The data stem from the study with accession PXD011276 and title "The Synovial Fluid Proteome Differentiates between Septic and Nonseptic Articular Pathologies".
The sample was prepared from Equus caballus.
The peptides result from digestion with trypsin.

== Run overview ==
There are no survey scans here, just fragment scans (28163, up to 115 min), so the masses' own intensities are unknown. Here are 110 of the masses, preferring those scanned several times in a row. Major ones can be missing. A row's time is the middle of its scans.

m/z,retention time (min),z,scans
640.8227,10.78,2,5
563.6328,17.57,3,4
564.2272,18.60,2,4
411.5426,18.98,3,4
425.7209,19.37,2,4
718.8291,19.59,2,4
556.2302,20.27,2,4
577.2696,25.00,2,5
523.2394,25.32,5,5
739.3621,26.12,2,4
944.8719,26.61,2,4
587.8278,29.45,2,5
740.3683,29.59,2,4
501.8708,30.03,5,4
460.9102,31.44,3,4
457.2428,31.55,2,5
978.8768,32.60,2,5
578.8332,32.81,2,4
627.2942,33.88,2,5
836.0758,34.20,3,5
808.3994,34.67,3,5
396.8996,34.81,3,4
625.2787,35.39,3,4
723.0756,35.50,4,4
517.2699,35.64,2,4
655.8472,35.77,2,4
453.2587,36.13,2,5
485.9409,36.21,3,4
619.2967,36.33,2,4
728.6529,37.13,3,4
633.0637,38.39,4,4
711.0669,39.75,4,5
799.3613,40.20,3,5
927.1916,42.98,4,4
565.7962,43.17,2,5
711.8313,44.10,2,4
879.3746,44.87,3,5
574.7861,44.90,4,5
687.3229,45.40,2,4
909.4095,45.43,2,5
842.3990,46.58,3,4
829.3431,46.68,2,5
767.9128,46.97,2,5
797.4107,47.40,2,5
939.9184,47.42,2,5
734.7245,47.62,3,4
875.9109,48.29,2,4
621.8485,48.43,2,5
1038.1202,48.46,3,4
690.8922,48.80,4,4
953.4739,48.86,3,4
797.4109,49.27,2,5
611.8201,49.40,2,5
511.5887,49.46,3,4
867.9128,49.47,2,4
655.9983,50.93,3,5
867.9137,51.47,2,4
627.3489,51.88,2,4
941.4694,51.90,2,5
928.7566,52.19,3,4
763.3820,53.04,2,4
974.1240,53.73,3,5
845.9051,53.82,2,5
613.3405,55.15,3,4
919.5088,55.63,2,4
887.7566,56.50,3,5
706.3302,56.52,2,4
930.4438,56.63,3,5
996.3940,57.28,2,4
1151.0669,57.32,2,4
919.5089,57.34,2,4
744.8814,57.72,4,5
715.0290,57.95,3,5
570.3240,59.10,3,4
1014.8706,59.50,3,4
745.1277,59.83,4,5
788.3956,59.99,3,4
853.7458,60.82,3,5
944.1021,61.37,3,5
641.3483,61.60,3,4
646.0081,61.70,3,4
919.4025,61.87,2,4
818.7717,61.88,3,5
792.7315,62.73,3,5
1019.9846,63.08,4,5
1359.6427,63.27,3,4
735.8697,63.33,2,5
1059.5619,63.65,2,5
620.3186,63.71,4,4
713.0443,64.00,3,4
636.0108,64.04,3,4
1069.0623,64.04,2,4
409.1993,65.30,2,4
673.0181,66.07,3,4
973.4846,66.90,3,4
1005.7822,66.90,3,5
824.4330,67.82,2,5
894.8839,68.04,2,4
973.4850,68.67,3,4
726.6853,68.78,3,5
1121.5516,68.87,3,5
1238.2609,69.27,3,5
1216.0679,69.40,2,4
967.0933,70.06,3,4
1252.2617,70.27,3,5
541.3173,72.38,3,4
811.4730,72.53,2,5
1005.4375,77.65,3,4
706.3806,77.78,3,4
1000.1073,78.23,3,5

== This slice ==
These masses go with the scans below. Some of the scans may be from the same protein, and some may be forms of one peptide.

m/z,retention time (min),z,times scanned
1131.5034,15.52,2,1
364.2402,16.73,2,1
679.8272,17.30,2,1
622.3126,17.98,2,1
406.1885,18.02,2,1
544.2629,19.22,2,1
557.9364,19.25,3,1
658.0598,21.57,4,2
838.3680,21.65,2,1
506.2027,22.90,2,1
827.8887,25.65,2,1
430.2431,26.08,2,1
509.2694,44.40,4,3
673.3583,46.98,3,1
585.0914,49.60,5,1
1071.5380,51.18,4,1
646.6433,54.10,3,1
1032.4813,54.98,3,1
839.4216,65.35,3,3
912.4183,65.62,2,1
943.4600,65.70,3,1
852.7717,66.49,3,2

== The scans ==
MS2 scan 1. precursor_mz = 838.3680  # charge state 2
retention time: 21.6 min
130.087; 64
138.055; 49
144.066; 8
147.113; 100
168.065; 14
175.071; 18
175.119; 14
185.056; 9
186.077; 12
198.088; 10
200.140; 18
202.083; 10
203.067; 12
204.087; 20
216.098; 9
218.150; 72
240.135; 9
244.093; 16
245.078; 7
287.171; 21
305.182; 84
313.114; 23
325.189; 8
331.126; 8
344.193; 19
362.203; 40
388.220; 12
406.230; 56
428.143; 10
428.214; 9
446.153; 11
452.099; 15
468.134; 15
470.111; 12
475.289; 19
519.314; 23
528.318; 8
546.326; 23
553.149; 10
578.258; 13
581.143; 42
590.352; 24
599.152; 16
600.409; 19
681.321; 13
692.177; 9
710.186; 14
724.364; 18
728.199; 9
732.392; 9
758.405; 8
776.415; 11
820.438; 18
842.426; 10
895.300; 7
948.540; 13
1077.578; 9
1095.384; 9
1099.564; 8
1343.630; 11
Best match: DSQDEEKTEALTSAK plus an aluminium ion in place of three protons (+23.958 Da), site not determined
Match confidence: good, 90%
From: Gelsolin (GSN, Q28372)
Annotated peaks: 147.113 y1 +K, 218.150 y2 +A, 305.182 y3 +S, 406.230 y4 +T, 519.314 y5 +L, 590.352 y6 +A, 820.438 y8 +TE, 948.540 y9 +K, 1077.578 y10 +E, 203.067 b2 +DS, 331.126 b3 +Q, 470.111 b4 +D(al), 599.152 b5 +E, 728.199 b6 +E, 130.087 y1-NH3, 200.140 y2-H2O, 287.171 y3-H2O, 388.220 y4-H2O, 185.056 b2-H2O, 313.114 b3-H2O, 452.099 b4-H2O, 581.143 b5-H2O, 710.186 b6-H2O, 175.071 a2, 198.088 int. SQ-H2O, 216.098 int. SQ

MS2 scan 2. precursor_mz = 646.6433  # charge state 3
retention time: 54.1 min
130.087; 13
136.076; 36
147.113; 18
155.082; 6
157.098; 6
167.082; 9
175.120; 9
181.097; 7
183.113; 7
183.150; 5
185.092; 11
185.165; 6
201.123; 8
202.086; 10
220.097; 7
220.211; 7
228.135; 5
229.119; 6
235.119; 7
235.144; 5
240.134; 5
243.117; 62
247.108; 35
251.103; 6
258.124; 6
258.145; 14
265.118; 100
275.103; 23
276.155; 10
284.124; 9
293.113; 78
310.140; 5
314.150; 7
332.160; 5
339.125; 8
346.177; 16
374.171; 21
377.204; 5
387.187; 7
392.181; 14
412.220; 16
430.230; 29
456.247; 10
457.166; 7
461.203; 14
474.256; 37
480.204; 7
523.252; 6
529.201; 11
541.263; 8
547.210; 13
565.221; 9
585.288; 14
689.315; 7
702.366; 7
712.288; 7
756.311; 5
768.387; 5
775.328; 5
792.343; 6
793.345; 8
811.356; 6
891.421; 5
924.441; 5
Best match: unknown

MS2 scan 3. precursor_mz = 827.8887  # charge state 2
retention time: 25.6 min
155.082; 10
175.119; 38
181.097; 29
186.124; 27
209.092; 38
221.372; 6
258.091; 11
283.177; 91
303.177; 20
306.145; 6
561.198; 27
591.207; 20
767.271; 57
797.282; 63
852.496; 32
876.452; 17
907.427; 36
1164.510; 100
Best match: (pyro)-QPPGKPC(cam)PGSAYEQR
Match confidence: good, 90%
From: Complement factor properdin (CFP, F6SP74)
Annotated peaks: 175.119 y1 +R, 303.177 y2 +Q, 907.427 y8, 1164.510 y10 +PC(cam), 209.092 b2 +(pyro)-QP, 306.145 b3 +P, 181.097 a2, 155.082 int. PG, 186.124 int. GK, 258.091 int. PC(cam), 283.177 int. PGK

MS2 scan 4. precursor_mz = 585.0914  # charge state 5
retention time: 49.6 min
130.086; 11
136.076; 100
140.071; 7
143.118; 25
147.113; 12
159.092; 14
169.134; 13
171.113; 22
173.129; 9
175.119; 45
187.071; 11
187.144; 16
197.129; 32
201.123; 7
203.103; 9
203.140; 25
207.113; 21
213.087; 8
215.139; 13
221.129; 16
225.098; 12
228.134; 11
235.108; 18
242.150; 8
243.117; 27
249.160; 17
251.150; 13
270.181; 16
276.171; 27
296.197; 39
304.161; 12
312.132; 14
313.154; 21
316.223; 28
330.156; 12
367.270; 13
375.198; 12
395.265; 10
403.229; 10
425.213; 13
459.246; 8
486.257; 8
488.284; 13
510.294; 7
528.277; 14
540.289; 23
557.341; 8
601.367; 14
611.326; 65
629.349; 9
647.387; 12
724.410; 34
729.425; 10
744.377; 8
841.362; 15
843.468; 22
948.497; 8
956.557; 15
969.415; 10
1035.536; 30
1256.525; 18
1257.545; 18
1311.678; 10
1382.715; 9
Best match: (cam)-NWRDPDQTEGLGLAYLSSHIAHVER
Match confidence: fair, 70%
Other possibilities: other (speculative, 30%)
From: Gelsolin (GSN, Q28372), if the peptide is right
Annotated peaks: 175.119 y1 +R, 304.161 y2 +E, 403.229 y3 +V, 540.289 y4 +H, 611.326 y5 +A, 724.410 y6 +I, 948.497 y8 +SH, 1035.536 y9 +S, 1311.678 y11 +YL, 1382.715 y12 +A, 841.362 b6, 969.415 b7 +Q, 1256.525 b10 +TEG, 330.156 a2, 486.257 a3, 228.134 int. GLG, 242.150 int. GLA, 312.132 int. SSH, 425.213 int. LSSH, 459.246 int. HIAH, 136.076 immonium Y, 159.092 immonium W

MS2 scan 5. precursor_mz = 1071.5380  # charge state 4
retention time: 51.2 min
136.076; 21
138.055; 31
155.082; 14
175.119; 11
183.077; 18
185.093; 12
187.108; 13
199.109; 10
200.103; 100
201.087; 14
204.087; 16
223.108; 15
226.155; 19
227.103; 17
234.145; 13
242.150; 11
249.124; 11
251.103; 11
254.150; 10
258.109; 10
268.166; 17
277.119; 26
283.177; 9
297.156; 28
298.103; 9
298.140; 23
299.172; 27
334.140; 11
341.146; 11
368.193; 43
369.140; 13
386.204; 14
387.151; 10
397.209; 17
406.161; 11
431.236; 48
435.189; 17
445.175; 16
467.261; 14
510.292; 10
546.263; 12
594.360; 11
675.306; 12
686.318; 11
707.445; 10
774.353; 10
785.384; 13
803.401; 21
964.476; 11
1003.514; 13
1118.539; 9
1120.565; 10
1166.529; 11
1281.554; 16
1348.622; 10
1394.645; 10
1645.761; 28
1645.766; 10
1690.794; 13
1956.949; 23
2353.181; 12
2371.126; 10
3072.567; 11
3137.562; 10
Best match: AQVSVFEEGAEPEAM(ox)LQVLGPKPTLPEATEDTVKEDAANR
Match confidence: good, 90%
From: Gelsolin (GSN, Q28372)
Annotated peaks: 175.119 y1 +R, 431.236 y4 +AAN, 546.263 y5 +D, 675.306 y6 +E, 803.401 y7 +K, 1003.514 y9 +TV, 1118.539 y10 +D, 1348.622 y12 +TE, 1645.766 y15 +PEA, 1956.949 y18 +PTL, 200.103 b2 +AQ, 299.172 b3 +V, 386.204 b4 +S, 785.384 y7-H2O, 3072.567 y29-CH4SO, 183.077 b2-NH3, 368.193 b4-H2O, 467.261 b5-H2O, 258.109 int. EGA, 268.166 int. LGP, 283.177 int. GPK, 298.140 int. AEP, 387.151 int. EEGA, 406.161 int. FEE, 445.175 int. PEAM(ox), 686.318 int. PEAM(ox)LQ
Likely co-fragmented peptide: YSTTPAQLDSDGSYFLYSK/2 at m/z 1072.00, with 234.145 y2, 251.103 b2, 397.209 y3, 510.292 y4, 964.476 y8, 1166.529 y10, 1394.645 y12, 1690.794 y15

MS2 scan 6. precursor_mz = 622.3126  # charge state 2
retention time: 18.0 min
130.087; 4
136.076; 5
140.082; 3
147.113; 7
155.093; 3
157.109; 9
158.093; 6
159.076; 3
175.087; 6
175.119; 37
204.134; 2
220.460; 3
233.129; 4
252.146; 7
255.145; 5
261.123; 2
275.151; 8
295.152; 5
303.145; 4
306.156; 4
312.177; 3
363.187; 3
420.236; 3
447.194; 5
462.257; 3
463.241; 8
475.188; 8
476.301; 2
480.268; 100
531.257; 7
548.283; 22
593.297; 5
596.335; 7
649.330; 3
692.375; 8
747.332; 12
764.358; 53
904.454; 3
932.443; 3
Best match: RYIDTDPAHR
Match confidence: firm, 99%
From: Gelsolin (GSN, Q28372)
Annotated peaks: 175.119 y1 +R, 312.177 y2 +H, 480.268 y4 +PA, 548.283 b4, 649.330 b5 +T, 764.358 b6 +D, 932.443 b8 +PA, 157.109 y1-H2O, 158.093 y1-NH3, 295.152 y2-NH3, 462.257 y4-H2O, 463.241 y4-NH3, 303.145 b2-NH3, 531.257 b4-NH3, 747.332 b6-NH3, 904.454 a8, 306.156 int. PAH, 136.076 immonium Y

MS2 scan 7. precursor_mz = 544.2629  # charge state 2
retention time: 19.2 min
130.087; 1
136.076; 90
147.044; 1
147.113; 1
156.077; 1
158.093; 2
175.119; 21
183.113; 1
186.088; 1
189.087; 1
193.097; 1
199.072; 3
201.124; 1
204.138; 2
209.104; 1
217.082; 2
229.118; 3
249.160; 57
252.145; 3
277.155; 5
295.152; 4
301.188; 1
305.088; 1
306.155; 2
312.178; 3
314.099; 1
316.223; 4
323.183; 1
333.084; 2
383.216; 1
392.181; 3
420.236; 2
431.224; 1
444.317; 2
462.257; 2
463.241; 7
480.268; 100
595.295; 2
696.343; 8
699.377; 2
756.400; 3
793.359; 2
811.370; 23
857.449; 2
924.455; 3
Against scan 6, the neutral mass is about 156.10 Da lighter. The peaks in common include scan 6's y1, y2 and y4. Moved by the same mass: scan 6's b4 to 392.181 (b3 here).
Best match: YIDTDPAHR
Match confidence: firm, 99%
From: Gelsolin (GSN, Q28372)
Annotated peaks: 175.119 y1 +R, 312.178 y2 +H, 383.216 y3 +A, 480.268 y4 +P, 595.295 y5 +D, 696.343 y6 +T, 811.370 y7 +D, 924.455 y8 +I, 277.155 b2 +YI, 392.181 b3 +D, 158.093 y1-NH3, 295.152 y2-NH3, 462.257 y4-H2O, 463.241 y4-NH3, 793.359 y7-H2O, 249.160 a2, 189.087 int. DT-CO, 199.072 int. DT-H2O, 201.124 int. ID-CO, 209.104 int. AH, 217.082 int. DT, 229.118 int. ID, 306.155 int. PAH, 136.076 immonium Y

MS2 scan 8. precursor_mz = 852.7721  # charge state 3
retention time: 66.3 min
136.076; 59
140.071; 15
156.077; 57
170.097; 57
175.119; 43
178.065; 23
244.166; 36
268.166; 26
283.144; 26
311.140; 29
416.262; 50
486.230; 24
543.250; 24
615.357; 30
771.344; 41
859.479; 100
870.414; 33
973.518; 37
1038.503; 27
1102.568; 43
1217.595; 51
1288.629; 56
Best match: (cam)-VSNGAGPMVVSLVADENPFAQGALR
Match confidence: tentative, 60%
Other possibilities: other (tentative, 40%)
From: Gelsolin (GSN, Q28372), if the peptide is right
Annotated peaks: 175.119 y1 +R, 416.262 y4 +GAL, 615.357 y6 +AQ, 859.479 y8 +PF, 973.518 y9 +N, 1102.568 y10 +E, 1217.595 y11 +D, 1288.629 y12 +A, 486.230 b5, 543.250 b6 +G, 771.344 b8 +PM, 870.414 b9 +V, 1038.503 b11-H2O

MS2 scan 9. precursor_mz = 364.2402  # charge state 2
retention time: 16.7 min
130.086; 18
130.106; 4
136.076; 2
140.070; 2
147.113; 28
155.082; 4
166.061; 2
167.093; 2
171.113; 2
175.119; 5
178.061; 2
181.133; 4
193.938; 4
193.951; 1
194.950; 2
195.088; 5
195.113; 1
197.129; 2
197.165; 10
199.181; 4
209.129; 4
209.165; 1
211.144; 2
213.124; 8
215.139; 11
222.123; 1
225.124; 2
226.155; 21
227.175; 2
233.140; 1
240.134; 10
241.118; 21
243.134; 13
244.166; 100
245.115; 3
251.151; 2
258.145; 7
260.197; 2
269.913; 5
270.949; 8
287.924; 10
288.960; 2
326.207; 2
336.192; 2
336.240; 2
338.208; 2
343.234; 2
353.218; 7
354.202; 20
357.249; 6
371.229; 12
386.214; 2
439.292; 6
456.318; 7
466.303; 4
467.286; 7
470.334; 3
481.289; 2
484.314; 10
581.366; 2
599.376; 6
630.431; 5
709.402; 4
Best match: GLSLLPK
Match confidence: firm, 99%
From: Angiopoietin-1 receptor (TEK, A0A9L0T8J6)
Annotated peaks: 147.113 y1 +K, 244.166 y2 +P, 357.249 y3 +L, 470.334 y4 +L, 171.113 b2 +GL, 258.145 b3 +S, 371.229 b4 +L, 484.314 b5 +L, 581.366 b6 +P, 130.086 y1-NH3, 226.155 y2-H2O, 240.134 b3-H2O, 353.218 b4-H2O, 466.303 b5-H2O, 343.234 a4, 456.318 a5, 199.181 int. LL-CO, 211.144 int. LP, 227.175 int. LL

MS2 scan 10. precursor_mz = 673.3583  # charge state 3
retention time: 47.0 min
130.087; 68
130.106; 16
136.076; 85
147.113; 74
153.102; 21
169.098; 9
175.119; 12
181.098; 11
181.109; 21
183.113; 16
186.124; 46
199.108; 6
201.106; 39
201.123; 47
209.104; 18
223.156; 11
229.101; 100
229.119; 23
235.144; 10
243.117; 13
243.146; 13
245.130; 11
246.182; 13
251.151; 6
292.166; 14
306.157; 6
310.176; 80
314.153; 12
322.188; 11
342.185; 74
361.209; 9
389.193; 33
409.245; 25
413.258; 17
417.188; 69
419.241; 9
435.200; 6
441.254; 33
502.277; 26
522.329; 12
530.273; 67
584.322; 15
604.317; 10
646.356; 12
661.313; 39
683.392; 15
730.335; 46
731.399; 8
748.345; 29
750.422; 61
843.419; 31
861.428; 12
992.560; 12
Best match: EPAHLMSLFGGKPMIVYK
Match confidence: good, 90%
From: Gelsolin (GSN, Q28372)
Annotated peaks: 147.113 y1 +K, 310.176 y2 +Y, 409.245 y3 +V, 522.329 y4 +I, 750.422 y6 +PM, 992.560 y9 +GGK, 435.200 b4, 130.087 y1-NH3, 292.166 y2-H2O, 417.188 b4-H2O, 530.273 b5-H2O, 661.313 b6-H2O, 748.345 b7-H2O, 861.428 b8-H2O, 199.108 a2, 169.098 int. PA, 181.109 int. AH-CO, 183.113 int. SL-H2O, 186.124 int. GK, 201.106 int. PM-CO, 201.123 int. SL, 209.104 int. AH, 223.156 int. HL-CO, 229.101 int. PM, 243.146 int. GGK, 245.130 int. LM, 251.151 int. HL, 306.157 int. PAH, 322.188 int. AHL, 342.185 int. PMI, 419.241 int. PAHL, 441.254 int. PMIV, 604.317 int. PMIVY, 136.076 immonium Y

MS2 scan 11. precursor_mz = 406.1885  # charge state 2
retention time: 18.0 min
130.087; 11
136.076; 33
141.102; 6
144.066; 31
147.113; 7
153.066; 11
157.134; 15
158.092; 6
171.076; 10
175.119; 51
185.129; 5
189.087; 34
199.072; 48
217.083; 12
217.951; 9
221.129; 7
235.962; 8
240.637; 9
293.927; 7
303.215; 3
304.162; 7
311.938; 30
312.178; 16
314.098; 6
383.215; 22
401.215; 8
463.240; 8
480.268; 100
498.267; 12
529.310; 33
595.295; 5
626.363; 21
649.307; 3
Relative to scan 7, this peptide measures about 276.15 Da lighter. Recurring here: that scan's y1, y2, y3, y4 and y5.
Best match: DTDPAHR
Match confidence: firm, 99%
From: Gelsolin (GSN, Q28372)
Annotated peaks: 175.119 y1 +R, 312.178 y2 +H, 383.215 y3 +A, 480.268 y4 +P, 240.637 y4(2+), 595.295 y5 +D, 217.083 b2 +DT, 158.092 y1-NH3, 463.240 y4-NH3, 199.072 b2-H2O, 314.098 b3-H2O, 189.087 a2

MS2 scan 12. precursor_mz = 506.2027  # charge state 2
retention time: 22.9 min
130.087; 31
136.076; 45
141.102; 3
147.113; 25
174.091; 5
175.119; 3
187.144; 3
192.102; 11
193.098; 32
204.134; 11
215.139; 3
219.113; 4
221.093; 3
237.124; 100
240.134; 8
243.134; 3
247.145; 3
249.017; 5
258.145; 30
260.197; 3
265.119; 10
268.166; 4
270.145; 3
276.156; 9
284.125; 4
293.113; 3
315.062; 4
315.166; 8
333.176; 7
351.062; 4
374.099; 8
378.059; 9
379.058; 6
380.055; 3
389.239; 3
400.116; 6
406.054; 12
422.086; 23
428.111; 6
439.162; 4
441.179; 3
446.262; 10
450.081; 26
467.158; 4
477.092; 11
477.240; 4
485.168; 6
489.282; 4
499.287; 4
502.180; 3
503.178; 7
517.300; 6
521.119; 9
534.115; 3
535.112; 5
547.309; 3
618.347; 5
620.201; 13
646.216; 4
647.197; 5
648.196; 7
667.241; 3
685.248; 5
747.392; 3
Best match: unknown

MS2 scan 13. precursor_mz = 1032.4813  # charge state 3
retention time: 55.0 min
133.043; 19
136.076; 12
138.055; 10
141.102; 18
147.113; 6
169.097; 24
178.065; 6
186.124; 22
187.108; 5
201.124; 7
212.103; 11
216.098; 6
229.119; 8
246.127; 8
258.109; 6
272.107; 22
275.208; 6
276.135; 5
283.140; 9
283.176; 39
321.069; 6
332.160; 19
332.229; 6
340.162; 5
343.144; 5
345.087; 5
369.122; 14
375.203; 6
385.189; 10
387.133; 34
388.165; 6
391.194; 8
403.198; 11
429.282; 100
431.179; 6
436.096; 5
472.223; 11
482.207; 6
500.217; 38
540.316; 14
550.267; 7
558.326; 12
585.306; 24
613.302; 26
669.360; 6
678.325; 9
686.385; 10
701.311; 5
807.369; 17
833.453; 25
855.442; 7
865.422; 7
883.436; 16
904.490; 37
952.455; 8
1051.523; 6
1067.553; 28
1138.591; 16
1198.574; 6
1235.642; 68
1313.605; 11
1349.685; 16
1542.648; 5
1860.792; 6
Best match: C(pyrocam)KDLLGGGVSVEDC(cam)C(cam)LNPAYAFQEPGKK
Match confidence: fair, 75%
Other possibilities: other (speculative, 25%)
From: Complement factor properdin (CFP, F6SP74), if the peptide is right
Annotated peaks: 147.113 y1 +K, 275.208 y2 +K, 332.229 y3 +G, 429.282 y4 +P, 558.326 y5 +E, 686.385 y6 +Q, 833.453 y7 +F, 904.490 y8 +A, 1067.553 y9 +Y, 1138.591 y10 +A, 1235.642 y11 +P, 1349.685 y12 +N, 272.107 b2 +C(pyrocam)K, 387.133 b3 +D, 500.217 b4 +L, 613.302 b5 +L, 883.436 b9, 1198.574 b12 +SVE, 1313.605 b13 +D, 1860.792 b17, 540.316 y5-H2O, 669.360 y6-NH3, 369.122 b3-H2O, 482.207 b4-H2O, 865.422 b9-H2O, 952.455 b10-H2O, 1051.523 b11-H2O, 472.223 a4, 585.306 a5, 855.442 a9, 141.102 int. PA-CO, 169.097 int. PA, 186.124 int. GK, 187.108 int. VS, 201.124 int. DL-CO, 212.103 int. NP, 229.119 int. DL, 258.109 int. QE, 276.135 int. FQ, 283.140 int. NPA, 283.176 int. PGK, 321.069 int. C(cam)C(cam), 332.160 int. PAY, 388.165 int. C(cam)LN, 403.198 int. PAYA, 431.179 int. SVED, 436.096 int. DC(cam)C(cam), 550.267 int. PAYAF, 678.325 int. PAYAFQ, 133.043 immonium C(cam), 136.076 immonium Y

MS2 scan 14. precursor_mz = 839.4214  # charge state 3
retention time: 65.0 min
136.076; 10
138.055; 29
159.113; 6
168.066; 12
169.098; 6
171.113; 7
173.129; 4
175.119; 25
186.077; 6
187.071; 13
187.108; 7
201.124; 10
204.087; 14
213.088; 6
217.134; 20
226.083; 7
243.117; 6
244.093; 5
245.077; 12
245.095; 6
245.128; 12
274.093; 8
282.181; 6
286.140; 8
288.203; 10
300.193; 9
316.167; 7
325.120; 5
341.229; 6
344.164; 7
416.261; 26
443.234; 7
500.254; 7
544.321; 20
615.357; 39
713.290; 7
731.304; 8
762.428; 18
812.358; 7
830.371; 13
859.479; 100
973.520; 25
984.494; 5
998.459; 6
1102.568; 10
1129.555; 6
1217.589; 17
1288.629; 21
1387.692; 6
Best match: VSN(deam)GAGPM(ox)VVSLVADENPFAQGALR
Match confidence: fair, 75%
Other possibilities: VSN(deam)GAGP(ox)MVVSLVADENPFAQGALR (speculative, 15%)
These differ only in where the modification sits.
From: Gelsolin (GSN, Q28372)
Annotated peaks for the leading candidate: 175.119 y1 +R, 288.203 y2 +L, 416.261 y4 +GA, 544.321 y5 +Q, 615.357 y6 +A, 762.428 y7 +F, 859.479 y8 +P, 973.520 y9 +N, 1102.568 y10 +E, 1217.589 y11 +D, 1288.629 y12 +A, 1387.692 y13 +V, 187.108 b2 +VS, 731.304 b8, 830.371 b9 +V, 1129.555 b12 +VSL, 341.229 y3-H2O, 169.098 b2-H2O, 713.290 b8-H2O, 812.358 b9-H2O, 998.459 b11-H2O, 159.113 a2, 171.113 int. VA, 173.129 int. SL-CO, 187.071 int. AD, 201.124 int. SL, 217.134 int. PF-CO, 226.083 int. EN-H2O, 244.093 int. EN, 245.077 int. DE, 245.095 int. PM(ox), 245.128 int. PF, 282.181 int. VSL-H2O, 286.140 int. VAD, 300.193 int. VSL, 316.167 int. PFA, 344.164 int. PM(ox)V, 443.234 int. PM(ox)VV

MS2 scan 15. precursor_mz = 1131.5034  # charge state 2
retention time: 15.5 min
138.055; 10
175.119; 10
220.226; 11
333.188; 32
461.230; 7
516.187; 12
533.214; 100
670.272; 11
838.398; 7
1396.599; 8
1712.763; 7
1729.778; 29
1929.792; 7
Best match: RTC(cam)DHPVPQHGGPSC(cam)AGDASR
Match confidence: good, 90%
From: Complement factor properdin (CFP, F6SP74)
Annotated peaks: 175.119 y1 +R, 333.188 y3 +AS, 1396.599 y14, 1729.778 y17 +HPV, 533.214 b4, 670.272 b5 +H, 1929.792 b18, 1712.763 y17-NH3, 516.187 b4-NH3

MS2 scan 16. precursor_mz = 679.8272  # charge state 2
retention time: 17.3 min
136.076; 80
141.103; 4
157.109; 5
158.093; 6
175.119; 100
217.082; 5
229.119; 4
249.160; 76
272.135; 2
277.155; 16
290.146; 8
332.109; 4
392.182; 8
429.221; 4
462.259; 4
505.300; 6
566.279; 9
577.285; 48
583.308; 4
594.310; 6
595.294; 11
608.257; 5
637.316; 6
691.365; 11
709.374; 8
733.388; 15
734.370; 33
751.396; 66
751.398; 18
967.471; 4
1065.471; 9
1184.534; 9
Relative to scan 7, the neutral mass is about 271.13 Da heavier. Recurring here: that scan's b2, b3 and y1. Moved by the same mass: scan 7's y2 to 583.308 (y4 here), y4 to 751.396 (y6 here), y6 to 967.471 (y8 here).
Best match: YIDTDPAHRDR
Match confidence: firm, 99%
From: Gelsolin (GSN, Q28372)
Annotated peaks: 175.119 y1 +R, 290.146 y2 +D, 583.308 y4 +HR, 751.396 y6 +PA, 967.471 y8 +TD, 277.155 b2 +YI, 392.182 b3 +D, 608.257 b5 +TD, 1184.534 b10, 157.109 y1-H2O, 158.093 y1-NH3, 272.135 y2-H2O, 429.221 y3-NH3, 566.279 y4-NH3, 637.316 y5-NH3, 733.388 y6-H2O, 734.370 y6-NH3, 1065.471 y9-NH3, 249.160 a2, 217.082 int. DT, 229.119 int. ID, 332.109 int. DTD, 462.259 int. PAHR, 577.285 int. PAHRD, 136.076 immonium Y

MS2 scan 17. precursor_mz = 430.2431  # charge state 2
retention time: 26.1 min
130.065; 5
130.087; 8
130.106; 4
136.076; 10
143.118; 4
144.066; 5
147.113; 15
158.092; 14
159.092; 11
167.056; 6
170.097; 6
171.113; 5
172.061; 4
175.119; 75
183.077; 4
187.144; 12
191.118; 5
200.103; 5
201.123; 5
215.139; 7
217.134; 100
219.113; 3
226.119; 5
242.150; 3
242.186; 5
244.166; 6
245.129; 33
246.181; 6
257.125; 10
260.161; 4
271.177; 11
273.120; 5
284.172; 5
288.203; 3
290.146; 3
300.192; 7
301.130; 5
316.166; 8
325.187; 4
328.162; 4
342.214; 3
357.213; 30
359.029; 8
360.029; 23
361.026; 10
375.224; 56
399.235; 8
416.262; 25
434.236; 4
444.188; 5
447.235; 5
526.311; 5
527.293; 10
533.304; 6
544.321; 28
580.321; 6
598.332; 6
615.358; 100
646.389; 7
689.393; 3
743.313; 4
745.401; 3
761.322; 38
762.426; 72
Best match: PFAQGALR
Match confidence: firm, 99%
From: Gelsolin (GSN, Q28372)
Annotated peaks: 175.119 y1 +R, 288.203 y2 +L, 416.262 y4 +GA, 544.321 y5 +Q, 615.358 y6 +A, 762.426 y7 +F, 245.129 b2 +PF, 316.166 b3 +A, 158.092 y1-NH3, 271.177 y2-NH3, 342.214 y3-NH3, 399.235 y4-NH3, 527.293 y5-NH3, 598.332 y6-NH3, 745.401 y7-NH3, 217.134 a2, 191.118 int. FA-CO, 200.103 int. AQ, 219.113 int. FA, 242.150 int. GAL, 257.125 int. AQG, 328.162 int. AQGA

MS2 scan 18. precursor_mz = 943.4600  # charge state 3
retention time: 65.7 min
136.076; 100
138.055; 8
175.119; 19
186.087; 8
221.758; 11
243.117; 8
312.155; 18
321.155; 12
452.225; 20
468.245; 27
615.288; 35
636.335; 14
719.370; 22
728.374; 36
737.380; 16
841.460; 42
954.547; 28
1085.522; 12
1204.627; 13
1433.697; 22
Best match: (cam)-VPVDPATYGQFYGGDSYIILYNYR
Match confidence: fair, 70%
Other possibilities: other (speculative, 30%)
From: Gelsolin (GSN, Q28372), if the peptide is right
Annotated peaks: 175.119 y1 +R, 452.225 y3 +NY, 615.288 y4 +Y, 728.374 y5 +L, 841.460 y6 +I, 954.547 y7 +I, 1204.627 y9 +SY, 1433.697 y12 +GGD, 468.245 b4, 636.335 b6 +PA, 737.380 b7 +T, 1085.522 b10 +YGQ, 321.155 y2-NH3, 719.370 b7-H2O, 186.087 int. GQ, 312.155 int. PVD, 136.076 immonium Y

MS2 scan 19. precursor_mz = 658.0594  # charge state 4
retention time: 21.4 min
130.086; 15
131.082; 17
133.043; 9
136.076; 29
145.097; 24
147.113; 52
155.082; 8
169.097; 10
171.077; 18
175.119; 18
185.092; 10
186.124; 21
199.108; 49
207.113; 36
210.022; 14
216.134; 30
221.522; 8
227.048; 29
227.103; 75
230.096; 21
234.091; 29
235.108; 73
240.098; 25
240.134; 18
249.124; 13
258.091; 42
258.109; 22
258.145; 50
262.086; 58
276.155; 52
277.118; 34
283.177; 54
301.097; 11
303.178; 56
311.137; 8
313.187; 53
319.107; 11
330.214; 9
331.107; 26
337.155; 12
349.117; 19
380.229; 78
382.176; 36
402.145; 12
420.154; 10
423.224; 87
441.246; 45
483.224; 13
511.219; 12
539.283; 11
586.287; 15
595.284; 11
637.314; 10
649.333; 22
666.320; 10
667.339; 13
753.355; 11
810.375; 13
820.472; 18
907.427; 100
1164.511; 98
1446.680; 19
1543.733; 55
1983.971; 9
Relative to scan 3, the neutral mass is about 974.45 Da heavier. Recurring here: scan 3's y1, y2, y8 and y10.
Best match: TC(cam)SAPEPSKQPPGKPC(cam)PGSAYEQR
Match confidence: firm, 99%
From: Complement factor properdin (CFP, F6SP74)
Annotated peaks: 175.119 y1 +R, 303.178 y2 +Q, 595.284 y4 +YE, 666.320 y5 +A, 753.355 y6 +S, 810.375 y7 +G, 907.427 y8 +P, 1164.511 y10 +PC(cam), 1446.680 y13 +PGK, 1543.733 y14 +P, 1983.971 y18, 262.086 b2 +TC(cam), 349.117 b3 +S, 420.154 b4 +A, 331.107 b3-H2O, 402.145 b4-H2O, 234.091 a2, 283.177 int. PGK, 301.097 int. C(cam)SA-H2O, 313.187 int. PSK, 319.107 int. C(cam)SA, 380.229 int. PPGK, 441.246 int. PSKQ, 539.283 int. PEPSK, 637.314 int. PPGKPC(cam), 667.339 int. PEPSKQ, 133.043 immonium C(cam), 136.076 immonium Y

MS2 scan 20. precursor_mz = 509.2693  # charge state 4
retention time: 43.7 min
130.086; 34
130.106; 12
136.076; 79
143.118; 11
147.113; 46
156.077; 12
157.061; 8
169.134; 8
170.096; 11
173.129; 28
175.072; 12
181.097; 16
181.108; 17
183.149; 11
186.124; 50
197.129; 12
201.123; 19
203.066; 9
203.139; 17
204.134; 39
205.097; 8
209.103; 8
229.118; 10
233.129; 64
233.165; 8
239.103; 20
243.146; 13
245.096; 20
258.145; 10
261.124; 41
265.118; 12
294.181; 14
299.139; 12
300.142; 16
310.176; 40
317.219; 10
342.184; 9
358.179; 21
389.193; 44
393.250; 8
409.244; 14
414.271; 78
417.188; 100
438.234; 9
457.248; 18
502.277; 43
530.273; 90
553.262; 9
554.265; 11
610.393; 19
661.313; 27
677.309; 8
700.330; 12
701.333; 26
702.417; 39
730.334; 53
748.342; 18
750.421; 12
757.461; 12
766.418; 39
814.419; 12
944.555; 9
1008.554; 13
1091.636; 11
Against scan 10, this peptide measures about 16.00 Da heavier. Recurring here: scan 10's y1, y2 and y3. Shifted by that mass: that scan's y6 to 766.418, y9 to 1008.554.
Best match: EPAHLMSLFGGKPM(ox)IVYK
Match confidence: good, 90%
From: Gelsolin (GSN, Q28372)
Annotated peaks: 147.113 y1 +K, 310.176 y2 +Y, 409.244 y3 +V, 766.418 y6 +PM(ox)I, 1008.554 y9 +GGK, 130.086 y1-NH3, 702.417 y6-CH4SO, 944.555 y9-CH4SO, 417.188 b4-H2O, 530.273 b5-H2O, 661.313 b6-H2O, 748.342 b7-H2O, 243.146 int. GGK, 358.179 int. PM(ox)I, 457.248 int. PM(ox)IV, 136.076 immonium Y

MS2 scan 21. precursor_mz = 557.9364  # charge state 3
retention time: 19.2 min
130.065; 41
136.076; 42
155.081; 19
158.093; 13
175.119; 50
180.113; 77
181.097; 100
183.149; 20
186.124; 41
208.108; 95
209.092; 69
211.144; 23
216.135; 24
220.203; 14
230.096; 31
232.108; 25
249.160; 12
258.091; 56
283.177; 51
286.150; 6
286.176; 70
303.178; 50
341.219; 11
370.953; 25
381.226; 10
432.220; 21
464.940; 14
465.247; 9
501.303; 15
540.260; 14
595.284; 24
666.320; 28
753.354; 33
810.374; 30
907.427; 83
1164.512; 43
Against scan 3, the neutral mass is about 17.02 Da heavier. Recurring here: scan 3's y1, y2, y8 and y10.
Best match: QPPGKPC(cam)PGSAYEQR
Match confidence: firm, 99%
From: Complement factor properdin (CFP, F6SP74)
Annotated peaks: 175.119 y1 +R, 303.178 y2 +Q, 432.220 y3 +E, 595.284 y4 +Y, 666.320 y5 +A, 753.354 y6 +S, 810.374 y7 +G, 907.427 y8 +P, 1164.512 y10 +PC(cam), 158.093 y1-NH3, 286.150 y2-NH3, 208.108 b2-H2O, 209.092 b2-NH3, 155.081 int. PG, 186.124 int. GK, 230.096 int. PC(cam)-CO, 258.091 int. PC(cam), 283.177 int. PGK, 540.260 int. PGKPC(cam), 136.076 immonium Y

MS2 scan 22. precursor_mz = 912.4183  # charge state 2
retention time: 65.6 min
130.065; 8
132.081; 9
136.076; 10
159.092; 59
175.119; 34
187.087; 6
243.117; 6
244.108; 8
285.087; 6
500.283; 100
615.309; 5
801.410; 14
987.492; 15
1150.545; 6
Best match: LGWDDSYWSVDPLDR
Match confidence: good, 90%
From: Gelsolin (GSN, Q28372)
Annotated peaks: 175.119 y1 +R, 500.283 y4 +PLD, 615.309 y5 +D, 801.410 y7 +SV, 987.492 y8 +W, 1150.545 y9 +Y, 244.108 int. GW, 136.076 immonium Y, 159.092 immonium W

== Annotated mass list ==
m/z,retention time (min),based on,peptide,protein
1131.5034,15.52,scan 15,RTC(cam)DHPVPQHGGPSC(cam)AGDASR,CFP
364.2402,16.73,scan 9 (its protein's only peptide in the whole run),GLSLLPK,TEK (rests on one peptide)
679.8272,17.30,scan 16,YIDTDPAHRDR,GSN
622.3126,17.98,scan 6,RYIDTDPAHR,GSN
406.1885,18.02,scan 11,DTDPAHR,GSN
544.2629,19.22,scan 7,YIDTDPAHR,GSN
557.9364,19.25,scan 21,QPPGKPC(cam)PGSAYEQR,CFP
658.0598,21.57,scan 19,TC(cam)SAPEPSKQPPGKPC(cam)PGSAYEQR,CFP
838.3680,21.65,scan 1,DSQDEEKTEALTSAK with an aluminium ion in place of three protons (+23.958 Da); the site is not settled,GSN
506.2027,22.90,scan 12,unassigned,-
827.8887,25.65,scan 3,(pyro)-QPPGKPC(cam)PGSAYEQR,CFP
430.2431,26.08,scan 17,PFAQGALR,GSN
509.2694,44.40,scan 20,EPAHLMSLFGGKPM(ox)IVYK,GSN
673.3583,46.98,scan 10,EPAHLMSLFGGKPMIVYK,GSN
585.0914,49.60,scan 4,(cam)-NWRDPDQTEGLGLAYLSSHIAHVER (uncertain),"GSN, if the peptide is right"
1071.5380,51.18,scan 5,AQVSVFEEGAEPEAM(ox)LQVLGPKPTLPEATEDTVKEDAANR,GSN
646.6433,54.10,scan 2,unassigned,-
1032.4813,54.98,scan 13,C(pyrocam)KDLLGGGVSVEDC(cam)C(cam)LNPAYAFQEPGKK (uncertain),"CFP, if the peptide is right"
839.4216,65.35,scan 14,VSN(deam)GAGPM(ox)VVSLVADENPFAQGALR (site uncertain),GSN
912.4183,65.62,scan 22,LGWDDSYWSVDPLDR,GSN
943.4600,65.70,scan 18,(cam)-VPVDPATYGQFYGGDSYIILYNYR (uncertain),"GSN, if the peptide is right"
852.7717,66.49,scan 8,(cam)-VSNGAGPMVVSLVADENPFAQGALR (uncertain),"GSN, if the peptide is right"

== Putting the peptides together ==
- Scans 1, 5, 6, 7, 10, 11, 14, 16, 17, 20 and 22: 10 peptides of Gelsolin (GSN, Q28372). These scans cover residues 205-244, 252-276, 480-497, 663-689 and 710-724 of its 731 residues. Scans 4, 8 and 18 may belong here too.
- Scans 3, 15, 19 and 21: 3 peptides of Complement factor properdin (CFP, F6SP74). These scans cover residues 222-245 and 281-301 of its 468 residues. Scan 13 may belong here too.